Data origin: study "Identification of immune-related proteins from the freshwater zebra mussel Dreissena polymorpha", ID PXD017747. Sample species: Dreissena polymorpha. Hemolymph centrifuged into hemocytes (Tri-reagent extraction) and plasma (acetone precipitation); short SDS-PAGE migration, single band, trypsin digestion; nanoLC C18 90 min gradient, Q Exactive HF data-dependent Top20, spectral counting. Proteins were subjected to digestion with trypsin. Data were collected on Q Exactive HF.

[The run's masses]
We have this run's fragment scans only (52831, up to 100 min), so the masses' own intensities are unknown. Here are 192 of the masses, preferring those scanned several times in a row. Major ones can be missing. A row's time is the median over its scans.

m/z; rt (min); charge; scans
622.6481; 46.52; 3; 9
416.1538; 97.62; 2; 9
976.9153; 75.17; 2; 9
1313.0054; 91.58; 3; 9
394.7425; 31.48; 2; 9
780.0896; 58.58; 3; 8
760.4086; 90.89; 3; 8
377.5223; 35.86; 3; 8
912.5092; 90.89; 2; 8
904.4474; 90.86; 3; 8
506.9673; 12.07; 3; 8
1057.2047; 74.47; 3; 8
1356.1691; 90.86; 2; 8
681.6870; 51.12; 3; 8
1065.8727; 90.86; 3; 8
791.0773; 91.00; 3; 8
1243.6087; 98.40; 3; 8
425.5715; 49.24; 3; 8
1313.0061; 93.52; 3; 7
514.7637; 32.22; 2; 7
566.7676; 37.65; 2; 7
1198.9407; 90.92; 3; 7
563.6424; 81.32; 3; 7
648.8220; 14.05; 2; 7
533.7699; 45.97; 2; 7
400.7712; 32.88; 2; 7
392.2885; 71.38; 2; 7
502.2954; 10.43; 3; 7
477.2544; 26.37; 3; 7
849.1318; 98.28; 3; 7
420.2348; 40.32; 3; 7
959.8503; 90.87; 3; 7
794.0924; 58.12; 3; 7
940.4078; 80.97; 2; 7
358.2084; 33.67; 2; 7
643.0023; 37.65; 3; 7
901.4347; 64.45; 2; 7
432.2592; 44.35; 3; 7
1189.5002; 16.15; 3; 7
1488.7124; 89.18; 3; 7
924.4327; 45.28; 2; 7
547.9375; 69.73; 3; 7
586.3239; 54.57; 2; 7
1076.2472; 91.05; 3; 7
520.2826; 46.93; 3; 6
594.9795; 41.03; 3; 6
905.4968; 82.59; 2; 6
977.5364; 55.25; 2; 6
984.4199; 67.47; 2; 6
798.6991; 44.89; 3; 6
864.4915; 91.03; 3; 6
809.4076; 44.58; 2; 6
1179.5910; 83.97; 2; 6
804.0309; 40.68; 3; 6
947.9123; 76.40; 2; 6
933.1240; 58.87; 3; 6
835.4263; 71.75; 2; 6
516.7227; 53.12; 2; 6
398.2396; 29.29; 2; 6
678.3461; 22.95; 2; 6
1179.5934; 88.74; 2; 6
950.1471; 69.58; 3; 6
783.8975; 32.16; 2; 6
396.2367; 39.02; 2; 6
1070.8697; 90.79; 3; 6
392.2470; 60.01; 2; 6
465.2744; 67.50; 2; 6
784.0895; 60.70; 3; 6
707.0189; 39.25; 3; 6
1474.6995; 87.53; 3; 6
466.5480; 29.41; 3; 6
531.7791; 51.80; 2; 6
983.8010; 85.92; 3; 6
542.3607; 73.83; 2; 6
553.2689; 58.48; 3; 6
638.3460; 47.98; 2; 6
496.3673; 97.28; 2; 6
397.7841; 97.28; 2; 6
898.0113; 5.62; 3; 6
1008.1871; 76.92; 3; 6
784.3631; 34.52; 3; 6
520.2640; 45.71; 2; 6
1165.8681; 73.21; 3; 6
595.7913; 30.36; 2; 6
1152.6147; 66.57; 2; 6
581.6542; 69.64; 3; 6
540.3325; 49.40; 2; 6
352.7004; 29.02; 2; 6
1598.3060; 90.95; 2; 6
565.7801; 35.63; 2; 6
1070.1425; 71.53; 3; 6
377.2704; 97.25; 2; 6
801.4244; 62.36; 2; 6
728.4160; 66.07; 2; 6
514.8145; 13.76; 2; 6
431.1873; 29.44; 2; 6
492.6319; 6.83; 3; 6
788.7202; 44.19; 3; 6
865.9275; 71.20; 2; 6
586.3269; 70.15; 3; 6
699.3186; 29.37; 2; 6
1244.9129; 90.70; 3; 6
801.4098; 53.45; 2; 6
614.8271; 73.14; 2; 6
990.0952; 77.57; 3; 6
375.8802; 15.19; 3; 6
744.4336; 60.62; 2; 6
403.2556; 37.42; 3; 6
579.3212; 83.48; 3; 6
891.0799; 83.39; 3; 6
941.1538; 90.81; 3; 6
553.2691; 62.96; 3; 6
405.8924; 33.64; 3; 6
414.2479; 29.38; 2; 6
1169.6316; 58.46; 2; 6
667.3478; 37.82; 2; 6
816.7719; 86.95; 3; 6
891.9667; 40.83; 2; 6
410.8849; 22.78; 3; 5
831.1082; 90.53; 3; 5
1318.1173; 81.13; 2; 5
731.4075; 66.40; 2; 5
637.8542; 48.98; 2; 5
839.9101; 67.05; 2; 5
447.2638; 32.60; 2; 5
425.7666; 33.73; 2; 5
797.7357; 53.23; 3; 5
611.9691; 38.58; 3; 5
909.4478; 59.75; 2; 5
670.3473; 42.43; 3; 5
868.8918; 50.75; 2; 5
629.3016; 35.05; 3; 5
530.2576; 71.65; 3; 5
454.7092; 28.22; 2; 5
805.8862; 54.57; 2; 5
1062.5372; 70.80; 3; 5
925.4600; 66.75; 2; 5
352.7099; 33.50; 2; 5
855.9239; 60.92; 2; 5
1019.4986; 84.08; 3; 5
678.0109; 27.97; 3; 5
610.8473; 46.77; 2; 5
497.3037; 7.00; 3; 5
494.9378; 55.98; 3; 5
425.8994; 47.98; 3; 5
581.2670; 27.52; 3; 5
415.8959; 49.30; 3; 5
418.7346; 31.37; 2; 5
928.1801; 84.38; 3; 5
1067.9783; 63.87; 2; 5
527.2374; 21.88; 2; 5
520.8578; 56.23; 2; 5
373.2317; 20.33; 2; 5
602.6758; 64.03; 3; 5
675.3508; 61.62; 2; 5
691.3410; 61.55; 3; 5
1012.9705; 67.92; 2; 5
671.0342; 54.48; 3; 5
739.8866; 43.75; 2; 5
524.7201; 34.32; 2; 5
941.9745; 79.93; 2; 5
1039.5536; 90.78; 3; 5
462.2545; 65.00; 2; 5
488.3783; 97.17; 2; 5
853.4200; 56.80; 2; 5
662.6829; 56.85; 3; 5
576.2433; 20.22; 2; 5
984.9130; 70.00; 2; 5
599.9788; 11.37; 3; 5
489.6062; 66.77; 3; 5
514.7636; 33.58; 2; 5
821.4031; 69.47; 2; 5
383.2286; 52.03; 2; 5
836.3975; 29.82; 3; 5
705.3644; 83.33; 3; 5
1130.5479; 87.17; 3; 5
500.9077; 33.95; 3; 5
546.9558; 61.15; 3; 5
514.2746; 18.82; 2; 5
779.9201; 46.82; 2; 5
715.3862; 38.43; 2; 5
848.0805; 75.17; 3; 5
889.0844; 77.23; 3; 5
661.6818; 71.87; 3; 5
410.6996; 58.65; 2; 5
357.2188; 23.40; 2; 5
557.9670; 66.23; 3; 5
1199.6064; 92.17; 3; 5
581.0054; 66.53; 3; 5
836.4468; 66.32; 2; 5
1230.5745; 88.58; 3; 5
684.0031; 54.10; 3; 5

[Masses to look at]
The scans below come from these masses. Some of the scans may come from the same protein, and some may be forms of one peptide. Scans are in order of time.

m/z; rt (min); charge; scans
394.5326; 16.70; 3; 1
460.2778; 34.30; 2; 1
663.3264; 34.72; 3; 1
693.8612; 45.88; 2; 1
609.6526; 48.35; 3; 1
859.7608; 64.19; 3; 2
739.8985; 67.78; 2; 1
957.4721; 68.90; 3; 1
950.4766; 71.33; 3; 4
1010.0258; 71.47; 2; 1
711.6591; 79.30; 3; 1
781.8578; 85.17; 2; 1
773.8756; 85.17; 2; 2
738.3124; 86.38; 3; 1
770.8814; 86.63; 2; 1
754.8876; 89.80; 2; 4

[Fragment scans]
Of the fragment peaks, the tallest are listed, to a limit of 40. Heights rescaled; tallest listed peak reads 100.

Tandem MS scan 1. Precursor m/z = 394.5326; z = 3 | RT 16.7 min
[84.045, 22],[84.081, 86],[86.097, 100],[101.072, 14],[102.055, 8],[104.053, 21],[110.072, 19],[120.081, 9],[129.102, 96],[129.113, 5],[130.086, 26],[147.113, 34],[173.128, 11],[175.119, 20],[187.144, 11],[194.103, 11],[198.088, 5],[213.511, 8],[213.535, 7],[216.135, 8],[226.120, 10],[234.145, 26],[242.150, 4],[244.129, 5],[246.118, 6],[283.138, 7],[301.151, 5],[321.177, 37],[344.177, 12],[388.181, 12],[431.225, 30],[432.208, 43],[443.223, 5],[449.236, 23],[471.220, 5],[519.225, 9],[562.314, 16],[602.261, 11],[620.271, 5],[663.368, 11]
Peptide: DKGSMTLQSSK (prob. 0.99)
Interpreted peaks: y1 +K 147.113 | y2 +S 234.145 | y3 +S 321.177 | y4 +Q 449.236 | y5 +L 562.314 | y6 +T 663.368 | b2 +DK 244.129 | b3 +G 301.151 | b4 +S 388.181 | b5 +M 519.225 | b6 +T 620.271 | y1-H2O 129.102 | y1-NH3 130.086 | y4-H2O 431.225 | y4-NH3 432.208 | b2-H2O 226.120 | b3-H2O 283.138 | b6-H2O 602.261 | a2 216.135 | internal LQ 242.150 | immonium Q-NH3 84.045 | immonium K-NH3 84.081 | immonium L/I 86.097 | immonium Q 101.072 | immonium M 104.053

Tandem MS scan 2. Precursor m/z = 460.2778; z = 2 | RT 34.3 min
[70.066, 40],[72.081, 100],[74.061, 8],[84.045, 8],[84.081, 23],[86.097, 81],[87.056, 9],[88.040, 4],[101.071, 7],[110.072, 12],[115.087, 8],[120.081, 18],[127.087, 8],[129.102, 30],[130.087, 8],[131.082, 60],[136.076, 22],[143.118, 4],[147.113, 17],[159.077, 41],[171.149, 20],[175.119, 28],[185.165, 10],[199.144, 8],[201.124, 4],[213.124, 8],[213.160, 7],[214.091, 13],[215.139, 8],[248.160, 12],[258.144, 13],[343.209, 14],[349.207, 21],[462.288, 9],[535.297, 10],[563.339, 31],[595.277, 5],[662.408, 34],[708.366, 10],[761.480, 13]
Peptide: SAVVTLTTK (prob. 0.99)
Interpreted peaks: y1 +K 147.113 | y2 +T 248.160 | y3 +T 349.207 | y4 +L 462.288 | y5 +T 563.339 | y6 +V 662.408 | y7 +V 761.480 | b2 +SA 159.077 | b3 +V 258.144 | y1-H2O 129.102 | y1-NH3 130.087 | a2 131.082 | internal VV-CO 171.149 | internal VV 199.144 | internal VT 201.124 | internal TL 215.139 | immonium V 72.081 | immonium T 74.061 | immonium K-NH3 84.081 | immonium L/I 86.097

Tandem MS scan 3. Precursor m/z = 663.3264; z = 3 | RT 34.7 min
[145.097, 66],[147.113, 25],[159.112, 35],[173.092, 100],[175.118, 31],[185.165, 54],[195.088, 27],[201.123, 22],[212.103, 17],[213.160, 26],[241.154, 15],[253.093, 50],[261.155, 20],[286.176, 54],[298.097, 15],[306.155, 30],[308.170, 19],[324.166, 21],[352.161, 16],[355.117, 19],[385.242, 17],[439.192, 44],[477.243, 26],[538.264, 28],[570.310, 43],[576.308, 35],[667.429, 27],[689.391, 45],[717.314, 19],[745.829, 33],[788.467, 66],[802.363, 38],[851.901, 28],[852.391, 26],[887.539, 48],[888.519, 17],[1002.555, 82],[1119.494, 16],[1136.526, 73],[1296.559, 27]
Peptide: TAIVIGHC(cam)PEGGQQGSLNK plus a sodium ion in place of a proton (+21.982 Da), site not determined (prob. 0.90)
Interpreted peaks: y1 +K 147.113 | y2 +N 261.155 | y11 1136.526 | y12 +C(cam) 1296.559 | y13²⁺ +H 717.314 | y14²⁺ +G 745.829 | y15²⁺ +I 802.363 | y16²⁺ +V 851.901 | b2 +TA 173.092 | b3 +I 286.176 | b4 +V 385.242 | y11-NH3 1119.494 | a2 145.097 | internal IGH 308.170 | internal GHC(cam) 355.117

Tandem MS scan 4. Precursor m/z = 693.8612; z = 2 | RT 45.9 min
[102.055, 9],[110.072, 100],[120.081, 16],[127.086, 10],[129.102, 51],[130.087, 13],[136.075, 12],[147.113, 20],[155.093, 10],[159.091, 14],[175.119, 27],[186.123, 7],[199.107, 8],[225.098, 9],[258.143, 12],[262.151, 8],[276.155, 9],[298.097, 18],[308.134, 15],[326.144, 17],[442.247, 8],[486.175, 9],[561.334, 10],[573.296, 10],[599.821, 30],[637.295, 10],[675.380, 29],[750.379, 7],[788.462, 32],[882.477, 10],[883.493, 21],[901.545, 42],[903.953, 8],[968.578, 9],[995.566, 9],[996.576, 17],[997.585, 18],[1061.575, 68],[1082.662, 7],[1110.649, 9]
Peptide: TSHC(cam)LINSVLSR (prob. 0.99)
Interpreted peaks: y1 +R 175.119 | y2 +S 262.151 | y5 +SVL 561.334 | y6 +N 675.380 | y7 +I 788.462 | y8 +L 901.545 | y9 +C(cam) 1061.575 | y10²⁺ +H 599.821 | b3 +TSH 326.144 | b4 +C(cam) 486.175 | b3-H2O 308.134 | internal SH 225.098 | internal HC(cam) 298.097 | immonium H 110.072

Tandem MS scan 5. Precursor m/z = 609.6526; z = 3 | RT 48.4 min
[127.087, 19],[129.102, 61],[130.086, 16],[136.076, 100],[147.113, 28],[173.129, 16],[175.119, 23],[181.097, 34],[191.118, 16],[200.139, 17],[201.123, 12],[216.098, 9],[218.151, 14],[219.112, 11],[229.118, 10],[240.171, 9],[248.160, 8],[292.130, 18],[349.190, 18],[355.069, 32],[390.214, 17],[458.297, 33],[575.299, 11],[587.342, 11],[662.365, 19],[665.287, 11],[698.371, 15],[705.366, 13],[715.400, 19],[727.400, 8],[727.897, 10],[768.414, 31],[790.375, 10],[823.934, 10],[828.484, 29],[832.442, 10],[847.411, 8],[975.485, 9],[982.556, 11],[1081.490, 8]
Peptide: YQFLREEDGKLVMAK (prob. 0.90)
Interpreted peaks: y1 +K 147.113 | y2 +A 218.151 | y3 +M 349.190 | y13²⁺ 768.414 | y14²⁺ +Q 832.442 | b2 +YQ 292.130 | b8 1081.490 | y1-H2O 129.102 | y1-NH3 130.086 | y2-H2O 200.139 | y2-NH3 201.123 | y14-NH3²⁺ 823.934 | immonium Y 136.076

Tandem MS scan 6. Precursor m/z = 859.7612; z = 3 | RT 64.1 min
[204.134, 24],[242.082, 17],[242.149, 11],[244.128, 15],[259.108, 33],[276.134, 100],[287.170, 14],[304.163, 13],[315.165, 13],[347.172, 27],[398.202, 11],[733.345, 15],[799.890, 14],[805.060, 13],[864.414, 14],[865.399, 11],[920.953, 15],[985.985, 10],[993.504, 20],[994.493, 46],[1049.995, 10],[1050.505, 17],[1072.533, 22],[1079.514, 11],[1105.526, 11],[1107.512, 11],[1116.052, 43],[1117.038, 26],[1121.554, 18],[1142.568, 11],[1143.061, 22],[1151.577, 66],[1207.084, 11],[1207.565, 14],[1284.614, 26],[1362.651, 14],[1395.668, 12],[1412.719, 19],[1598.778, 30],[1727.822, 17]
Peptide: FQASGVFLEGEKYQFLREEDGK (prob. 0.99)
Interpreted peaks: y2 +GK 204.134 | y6 733.345 | y8 +FL 993.504 | y9 +Q 1121.554 | y10 +Y 1284.614 | y11 +K 1412.719 | y13 +GE 1598.778 | y13²⁺ 799.890 | y14 +E 1727.822 | y14²⁺ 864.414 | y15²⁺ +L 920.953 | y16²⁺ +F 994.493 | y18²⁺ +GV 1072.533 | y19²⁺ +S 1116.052 | y20²⁺ +A 1151.577 | b2 +FQ 276.134 | b3 +A 347.172 | y16-NH3²⁺ 985.985 | y20-H2O²⁺ 1142.568 | y20-NH3²⁺ 1143.061 | b2-NH3 259.108 | b21-H2O²⁺ 1207.084 | b21-NH3²⁺ 1207.565 | internal SGV 244.128 | internal GVF 304.163 | internal GEK 315.165

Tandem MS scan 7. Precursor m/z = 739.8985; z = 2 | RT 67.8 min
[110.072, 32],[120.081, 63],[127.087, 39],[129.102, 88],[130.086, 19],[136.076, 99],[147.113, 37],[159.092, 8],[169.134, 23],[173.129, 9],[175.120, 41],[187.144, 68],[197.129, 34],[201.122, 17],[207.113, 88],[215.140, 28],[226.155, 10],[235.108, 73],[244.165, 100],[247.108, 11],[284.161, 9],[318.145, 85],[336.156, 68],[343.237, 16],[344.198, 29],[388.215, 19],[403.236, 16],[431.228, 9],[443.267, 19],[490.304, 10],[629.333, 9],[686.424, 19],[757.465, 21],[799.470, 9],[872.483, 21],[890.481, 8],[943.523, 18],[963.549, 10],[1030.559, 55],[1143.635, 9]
Peptide: AYTLSADAPVFVPK (prob. 0.99)
Interpreted peaks: y1 +K 147.113 | y2 +P 244.165 | y3 +V 343.237 | y4 +F 490.304 | y6 +PV 686.424 | y7 +A 757.465 | y8 +D 872.483 | y9 +A 943.523 | y10 +S 1030.559 | y11 +L 1143.635 | b2 +AY 235.108 | b3 +T 336.156 | y1-H2O 129.102 | y1-NH3 130.086 | y2-H2O 226.155 | b3-H2O 318.145 | b4-H2O 431.228 | a2 207.113 | internal PV-CO 169.134 | internal LS-CO 173.129 | internal TL-CO 187.144 | internal PV 197.129 | internal LS 201.122 | internal TL 215.140 | internal PVF 344.198 | internal PVFV 443.267 | immonium F 120.081 | immonium Y 136.076

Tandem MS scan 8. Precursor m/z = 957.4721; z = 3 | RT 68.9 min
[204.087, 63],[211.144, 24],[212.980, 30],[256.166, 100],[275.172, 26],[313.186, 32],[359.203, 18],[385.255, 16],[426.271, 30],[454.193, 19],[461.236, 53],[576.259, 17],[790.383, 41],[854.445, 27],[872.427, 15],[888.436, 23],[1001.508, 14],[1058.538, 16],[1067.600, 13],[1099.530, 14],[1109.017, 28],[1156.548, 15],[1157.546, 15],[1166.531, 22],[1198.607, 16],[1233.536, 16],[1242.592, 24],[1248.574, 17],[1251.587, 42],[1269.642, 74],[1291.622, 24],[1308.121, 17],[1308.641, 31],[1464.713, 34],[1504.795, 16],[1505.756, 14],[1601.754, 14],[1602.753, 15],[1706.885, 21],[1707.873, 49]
Peptide: AAIIGLDGGASWTTAGHPNGIALQDGEGAK plus a sodium ion in place of a proton (+21.982 Da), site not determined (prob. 0.40); something else (prob. 0.60)
Interpreted peaks: y3 +GAK 275.172 | y5 +GE 461.236 | y6 +D 576.259 | y9 +ALQ 888.436 | y10 +I 1001.508 | y11 +G 1058.538 | y13 +PN 1269.642 | y24²⁺ 1166.531 | y26²⁺ +GL 1251.587 | y27²⁺ +I 1308.121 | b3 +AAI 256.166 | b5 +IG 426.271 | b16 1464.713 | b17 +H 1601.754 | y24-H2O²⁺ 1157.546 | y26-H2O²⁺ 1242.592 | internal ALQ 313.186 | b17+i 1602.753

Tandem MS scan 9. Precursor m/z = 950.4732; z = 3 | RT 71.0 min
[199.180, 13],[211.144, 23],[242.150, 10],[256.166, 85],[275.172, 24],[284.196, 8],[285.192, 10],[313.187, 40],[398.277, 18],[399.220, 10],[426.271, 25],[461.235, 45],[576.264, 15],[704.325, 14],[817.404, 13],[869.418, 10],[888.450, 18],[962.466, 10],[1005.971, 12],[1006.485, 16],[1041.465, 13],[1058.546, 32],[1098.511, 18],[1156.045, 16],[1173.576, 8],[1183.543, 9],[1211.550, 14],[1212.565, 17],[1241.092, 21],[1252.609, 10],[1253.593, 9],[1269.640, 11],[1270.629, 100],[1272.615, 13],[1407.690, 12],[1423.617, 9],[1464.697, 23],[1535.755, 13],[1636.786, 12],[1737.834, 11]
Peptide: AAIIGLDGGASWTTAGHPN(deam)GIALQDGEGAK (prob. 0.99)
Interpreted peaks: y3 +GAK 275.172 | y5 +GE 461.235 | y6 +D 576.264 | y7 +Q 704.325 | y8 +L 817.404 | y9 +A 888.450 | y11 +GI 1058.546 | y12 +N(deam) 1173.576 | y13 +P 1270.629 | y14 +H 1407.690 | y15 +G 1464.697 | y16 +A 1535.755 | y17 +T 1636.786 | y18 +T 1737.834 | y18²⁺ 869.418 | y19²⁺ +W 962.466 | y20²⁺ +S 1005.971 | y23²⁺ +GGA 1098.511 | y24²⁺ +D 1156.045 | y25²⁺ +L 1212.565 | y26²⁺ +G 1241.092 | b3 +AAI 256.166 | b5 +IG 426.271 | y13-H2O 1252.609 | y13-NH3 1253.593 | a5 398.277 | internal LQ 242.150 | internal IIG 284.196 | internal ALQ 313.187

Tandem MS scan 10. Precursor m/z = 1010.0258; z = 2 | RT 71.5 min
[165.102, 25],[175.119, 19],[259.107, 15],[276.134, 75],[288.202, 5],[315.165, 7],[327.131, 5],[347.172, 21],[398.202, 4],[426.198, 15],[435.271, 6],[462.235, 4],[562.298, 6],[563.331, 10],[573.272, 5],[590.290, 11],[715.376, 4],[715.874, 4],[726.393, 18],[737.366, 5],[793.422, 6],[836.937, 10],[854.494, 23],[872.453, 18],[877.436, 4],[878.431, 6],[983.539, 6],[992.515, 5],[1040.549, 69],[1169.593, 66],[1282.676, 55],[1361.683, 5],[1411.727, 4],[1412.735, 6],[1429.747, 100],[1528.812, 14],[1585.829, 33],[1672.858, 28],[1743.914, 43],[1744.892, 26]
Compared with scan 6, this peptide measures about 558.22 Da lighter. The peaks in common include that scan's b2 and b3. Moved by the same mass: that scan's y6 to 175.119 (y1 here), y8 to 435.271 (y3 here), y9 to 563.331 (y4 here), y10 to 726.393 (y5 here), y11 to 854.494 (y6 here).
Peptide: FQASGVFLEGEKYQFLR (prob. 0.99)
Interpreted peaks: y1 +R 175.119 | y2 +L 288.202 | y3 +F 435.271 | y4 +Q 563.331 | y5 +Y 726.393 | y6 +K 854.494 | y8 +GE 1040.549 | y9 +E 1169.593 | y10 +L 1282.676 | y11 +F 1429.747 | y11²⁺ 715.376 | y12 +V 1528.812 | y13 +G 1585.829 | y13²⁺ 793.422 | y14 +S 1672.858 | y14²⁺ 836.937 | y15 +A 1743.914 | y15²⁺ 872.453 | b2 +FQ 276.134 | b3 +A 347.172 | b6 +SGV 590.290 | b7 +F 737.366 | y11-H2O 1411.727 | b2-NH3 259.107 | b6-NH3 573.272 | a6 562.298 | internal GEK 315.165 | y11²⁺+i 715.874 | y11-H2O+i 1412.735

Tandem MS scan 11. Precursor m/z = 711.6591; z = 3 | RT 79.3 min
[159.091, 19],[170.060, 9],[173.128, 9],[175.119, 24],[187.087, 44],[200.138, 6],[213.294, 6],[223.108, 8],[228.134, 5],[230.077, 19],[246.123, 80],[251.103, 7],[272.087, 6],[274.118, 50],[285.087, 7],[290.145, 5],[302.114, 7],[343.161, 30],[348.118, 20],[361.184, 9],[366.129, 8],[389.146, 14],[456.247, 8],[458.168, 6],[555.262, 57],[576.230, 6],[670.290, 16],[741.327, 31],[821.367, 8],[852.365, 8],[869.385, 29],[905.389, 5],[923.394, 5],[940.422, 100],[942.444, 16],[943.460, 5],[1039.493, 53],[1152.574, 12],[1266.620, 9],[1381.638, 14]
Peptide: SWDSYLDNLVAQADGHADR (prob. 0.99)
Interpreted peaks: y1 +R 175.119 | y2 +D 290.145 | y3 +A 361.184 | y5 +GH 555.262 | y6 +D 670.290 | y7 +A 741.327 | y8 +Q 869.385 | y9 +A 940.422 | y10 +V 1039.493 | y11 +L 1152.574 | y12 +N 1266.620 | y13 +D 1381.638 | b2 +SW 274.118 | b3 +D 389.146 | y8-NH3 852.365 | y9-NH3 923.394 | b4-H2O 458.168 | a2 246.123 | internal NL-CO 200.138 | internal SY-CO 223.108 | internal NL 228.134 | internal DN 230.077 | internal SY 251.103 | internal WD 302.114 | internal LDN 343.161 | internal DSY-H2O 348.118 | internal DSY 366.129 | internal LDNL 456.247 | immonium W 159.091

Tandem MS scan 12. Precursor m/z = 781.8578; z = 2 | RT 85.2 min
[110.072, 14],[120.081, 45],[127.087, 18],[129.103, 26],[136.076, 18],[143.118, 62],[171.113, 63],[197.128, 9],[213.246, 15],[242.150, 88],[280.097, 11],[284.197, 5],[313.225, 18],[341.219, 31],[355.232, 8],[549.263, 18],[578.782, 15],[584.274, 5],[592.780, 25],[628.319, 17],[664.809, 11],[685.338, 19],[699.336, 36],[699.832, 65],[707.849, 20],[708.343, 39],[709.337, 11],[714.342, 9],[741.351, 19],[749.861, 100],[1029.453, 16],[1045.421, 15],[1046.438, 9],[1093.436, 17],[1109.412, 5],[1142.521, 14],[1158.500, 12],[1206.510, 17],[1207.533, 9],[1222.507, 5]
Peptide: AVAVIAEYLESVNM(ox) with a calcium ion in place of two protons (+37.947 Da) (unlocalised) (prob. 0.40); something else (prob. 0.60)
Interpreted peaks: y2 +NM(ox) 280.097 | y9 1109.412 | y10 +I 1222.507 | b2 +AV 171.113 | b3 +A 242.150 | b4 +V 341.219 | y9-CH4SO 1045.421 | y10-CH4SO 1158.500 | a2 143.118 | a4 313.225 | p-CH4SO²⁺ 749.861 | internal AVI 284.197 | internal AVIA 355.232 | immonium Y 136.076

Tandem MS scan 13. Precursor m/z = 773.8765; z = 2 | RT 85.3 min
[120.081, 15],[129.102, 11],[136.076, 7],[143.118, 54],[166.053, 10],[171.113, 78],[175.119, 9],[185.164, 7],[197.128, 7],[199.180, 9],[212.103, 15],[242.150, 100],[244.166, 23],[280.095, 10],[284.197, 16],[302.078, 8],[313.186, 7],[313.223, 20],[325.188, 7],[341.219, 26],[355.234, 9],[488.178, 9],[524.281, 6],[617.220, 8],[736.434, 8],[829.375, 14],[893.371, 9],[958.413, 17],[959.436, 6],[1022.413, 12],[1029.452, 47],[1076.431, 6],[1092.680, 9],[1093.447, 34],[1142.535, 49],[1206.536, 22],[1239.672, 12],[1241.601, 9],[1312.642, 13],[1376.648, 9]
Peptide: AVAVIAEYLESVNM(ox) with a sodium ion in place of a proton (+21.982 Da); the site is not settled (prob. 0.90)
Interpreted peaks: y1 +M(ox) 166.053 | y2 +N 280.095 | y5 +E(na)SV 617.220 | y7 +YL 893.371 | y8 +E 1022.413 | y9 +A 1093.447 | y10 +I 1206.536 | y12 +AV 1376.648 | b2 +AV 171.113 | b3 +A 242.150 | b4 +V 341.219 | y7-CH4SO 829.375 | y8-CH4SO 958.413 | y9-CH4SO 1029.452 | y9-NH3 1076.431 | y10-CH4SO 1142.535 | y11-CH4SO 1241.601 | y12-CH4SO 1312.642 | a2 143.118 | a4 313.223 | internal AVI 284.197 | internal AVIA 355.234 | immonium Y 136.076

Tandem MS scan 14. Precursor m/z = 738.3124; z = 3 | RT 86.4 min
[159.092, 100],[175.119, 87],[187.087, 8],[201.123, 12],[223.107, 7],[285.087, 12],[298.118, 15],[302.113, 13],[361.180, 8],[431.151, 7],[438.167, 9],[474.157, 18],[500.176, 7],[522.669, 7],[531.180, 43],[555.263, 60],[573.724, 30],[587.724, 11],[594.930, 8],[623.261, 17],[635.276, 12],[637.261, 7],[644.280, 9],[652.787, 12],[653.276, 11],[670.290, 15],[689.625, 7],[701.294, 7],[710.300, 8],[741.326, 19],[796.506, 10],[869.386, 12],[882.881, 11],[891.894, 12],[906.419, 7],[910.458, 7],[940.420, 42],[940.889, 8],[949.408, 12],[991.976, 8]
Against scan 11, this peptide measures about 79.96 Da heavier. Recurring here: scan 11's y1, y3, y5, y6, y7, y8 and y9.
Peptide: S(ph)WDSYLDNLVAQADGHADR (prob. 0.60); SWDS(ph)YLDNLVAQADGHADR (prob. 0.15); SWDSY(ph)LDNLVAQADGHADR (prob. 0.10)
Same sequence; the site is what is uncertain.
Interpreted peaks (top candidate): y1 +R 175.119 | y3 +AD 361.180 | y5 +GH 555.263 | y6 +D 670.290 | y7 +A 741.326 | y8 +Q 869.386 | y9 +A 940.420 | internal WD 302.113 | immonium W 159.092

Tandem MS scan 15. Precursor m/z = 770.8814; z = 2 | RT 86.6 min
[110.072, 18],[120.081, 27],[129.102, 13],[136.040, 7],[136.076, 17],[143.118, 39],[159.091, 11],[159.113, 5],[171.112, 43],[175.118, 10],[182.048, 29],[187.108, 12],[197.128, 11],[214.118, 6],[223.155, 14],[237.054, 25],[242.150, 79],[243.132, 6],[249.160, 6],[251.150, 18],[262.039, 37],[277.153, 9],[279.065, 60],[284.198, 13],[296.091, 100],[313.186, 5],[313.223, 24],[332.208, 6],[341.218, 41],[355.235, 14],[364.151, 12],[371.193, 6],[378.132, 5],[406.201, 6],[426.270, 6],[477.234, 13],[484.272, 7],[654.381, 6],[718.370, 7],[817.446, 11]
Compared with scan 13, this peptide measures about 5.99 Da lighter. Recurring here: that scan's b2, b3 and b4.
Peptide: AVAVIAEYLESVNM(diox) (prob. 0.90)
Interpreted peaks: y1 +M(diox) 182.048 | y2 +N 296.091 | b2 +AV 171.112 | b3 +A 242.150 | b4 +V 341.218 | b7 +IAE 654.381 | b8 +Y 817.446 | y2-NH3 279.065 | y3-NH3 378.132 | a2 143.118 | a4 313.223 | internal SV-CO 159.113 | internal SV 187.108 | internal VN 214.118 | internal LE 243.132 | internal YL-CO 249.160 | internal YL 277.153 | internal AVI 284.198 | internal AVIA 355.235 | internal AEY 364.151 | internal IAEY 477.234 | immonium Y 136.076

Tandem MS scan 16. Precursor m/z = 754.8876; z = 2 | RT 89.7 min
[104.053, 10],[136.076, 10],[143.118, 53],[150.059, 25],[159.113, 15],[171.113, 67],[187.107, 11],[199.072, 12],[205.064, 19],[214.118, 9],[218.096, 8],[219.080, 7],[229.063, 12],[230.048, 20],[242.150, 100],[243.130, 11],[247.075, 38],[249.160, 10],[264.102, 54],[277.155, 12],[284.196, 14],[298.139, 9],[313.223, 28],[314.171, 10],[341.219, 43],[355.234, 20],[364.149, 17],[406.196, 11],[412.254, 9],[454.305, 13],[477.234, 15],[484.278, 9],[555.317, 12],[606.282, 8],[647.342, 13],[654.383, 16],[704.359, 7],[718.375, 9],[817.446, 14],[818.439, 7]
Relative to scan 15, the neutral mass is about 31.99 Da lighter. Recurring here: that scan's b2, b3, b4, b7 and b8. Shifted by that mass: scan 15's y1 to 150.059, y2 to 264.102.
Peptide: AVAVIAEYLESVNM (prob. 0.99)
Interpreted peaks: y1 +M 150.059 | y2 +N 264.102 | b2 +AV 171.113 | b3 +A 242.150 | b4 +V 341.219 | b5 +I 454.305 | b7 +AE 654.383 | b8 +Y 817.446 | y2-NH3 247.075 | a2 143.118 | a4 313.223 | internal SV-CO 159.113 | internal SV 187.107 | internal VN 214.118 | internal YL-CO 249.160 | internal YL 277.155 | internal AVI 284.196 | internal IAE 314.171 | internal AVIA 355.234 | internal AEY 364.149 | internal EYL 406.196 | internal IAEY 477.234 | immonium M 104.053 | immonium Y 136.076

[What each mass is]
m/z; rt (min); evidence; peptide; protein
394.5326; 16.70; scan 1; DKGSMTLQSSK; Profilin (A0A9D4I3M4)
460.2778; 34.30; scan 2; SAVVTLTTK; MIF4G domain-containing protein (A0A9D4L1U4)
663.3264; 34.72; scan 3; TAIVIGHC(cam)PEGGQQGSLNK, carrying a sodium ion in place of a proton (+21.982 Da) at an undetermined site; Profilin (A0A9D4I3M4)
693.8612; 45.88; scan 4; TSHC(cam)LINSVLSR; MIF4G domain-containing protein (A0A9D4L1U4)
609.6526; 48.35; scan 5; YQFLREEDGKLVMAK; Profilin (A0A9D4I3M4)
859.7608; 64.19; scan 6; FQASGVFLEGEKYQFLREEDGK; Profilin (A0A9D4I3M4)
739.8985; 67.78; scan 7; AYTLSADAPVFVPK; MIF4G domain-containing protein (A0A9D4L1U4)
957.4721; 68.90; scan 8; AAIIGLDGGASWTTAGHPNGIALQDGEGAK, carrying a sodium ion in place of a proton (+21.982 Da) at an undetermined site (only a guess); Profilin (A0A9D4I3M4), if the peptide is right
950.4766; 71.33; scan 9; AAIIGLDGGASWTTAGHPN(deam)GIALQDGEGAK; Profilin (A0A9D4I3M4)
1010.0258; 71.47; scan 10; FQASGVFLEGEKYQFLR; Profilin (A0A9D4I3M4)
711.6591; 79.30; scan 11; SWDSYLDNLVAQADGHADR; Profilin (A0A9D4I3M4)
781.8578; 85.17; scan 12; AVAVIAEYLESVNM(ox) and a calcium ion in place of two protons (+37.947 Da), position not fixed by the fragments (only a guess); Profilin (A0A9D4I3M4), if the peptide is right
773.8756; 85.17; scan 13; AVAVIAEYLESVNM(ox) with a sodium ion in place of a proton (+21.982 Da); the site is not settled; Profilin (A0A9D4I3M4)
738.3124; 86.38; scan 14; S(ph)WDSYLDNLVAQADGHADR (site uncertain); Profilin (A0A9D4I3M4)
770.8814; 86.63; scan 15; AVAVIAEYLESVNM(diox); Profilin (A0A9D4I3M4)
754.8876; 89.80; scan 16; AVAVIAEYLESVNM; Profilin (A0A9D4I3M4)

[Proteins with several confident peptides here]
- Scans 1, 3, 5, 6, 9, 10, 11, 13, 14, 15 and 16: 8 peptides of Profilin (DPMN_048050, A0A9D4I3M4). These scans cover residues 2-50, 63-89 and 92-135 of its 135 residues. Scans 8 and 12 may belong here too.
- Scans 2, 4 and 7: 3 peptides of MIF4G domain-containing protein (DPMN_091573, A0A9D4L1U4). These scans cover residues 29-42, 98-106 and 290-301 of its 310 residues.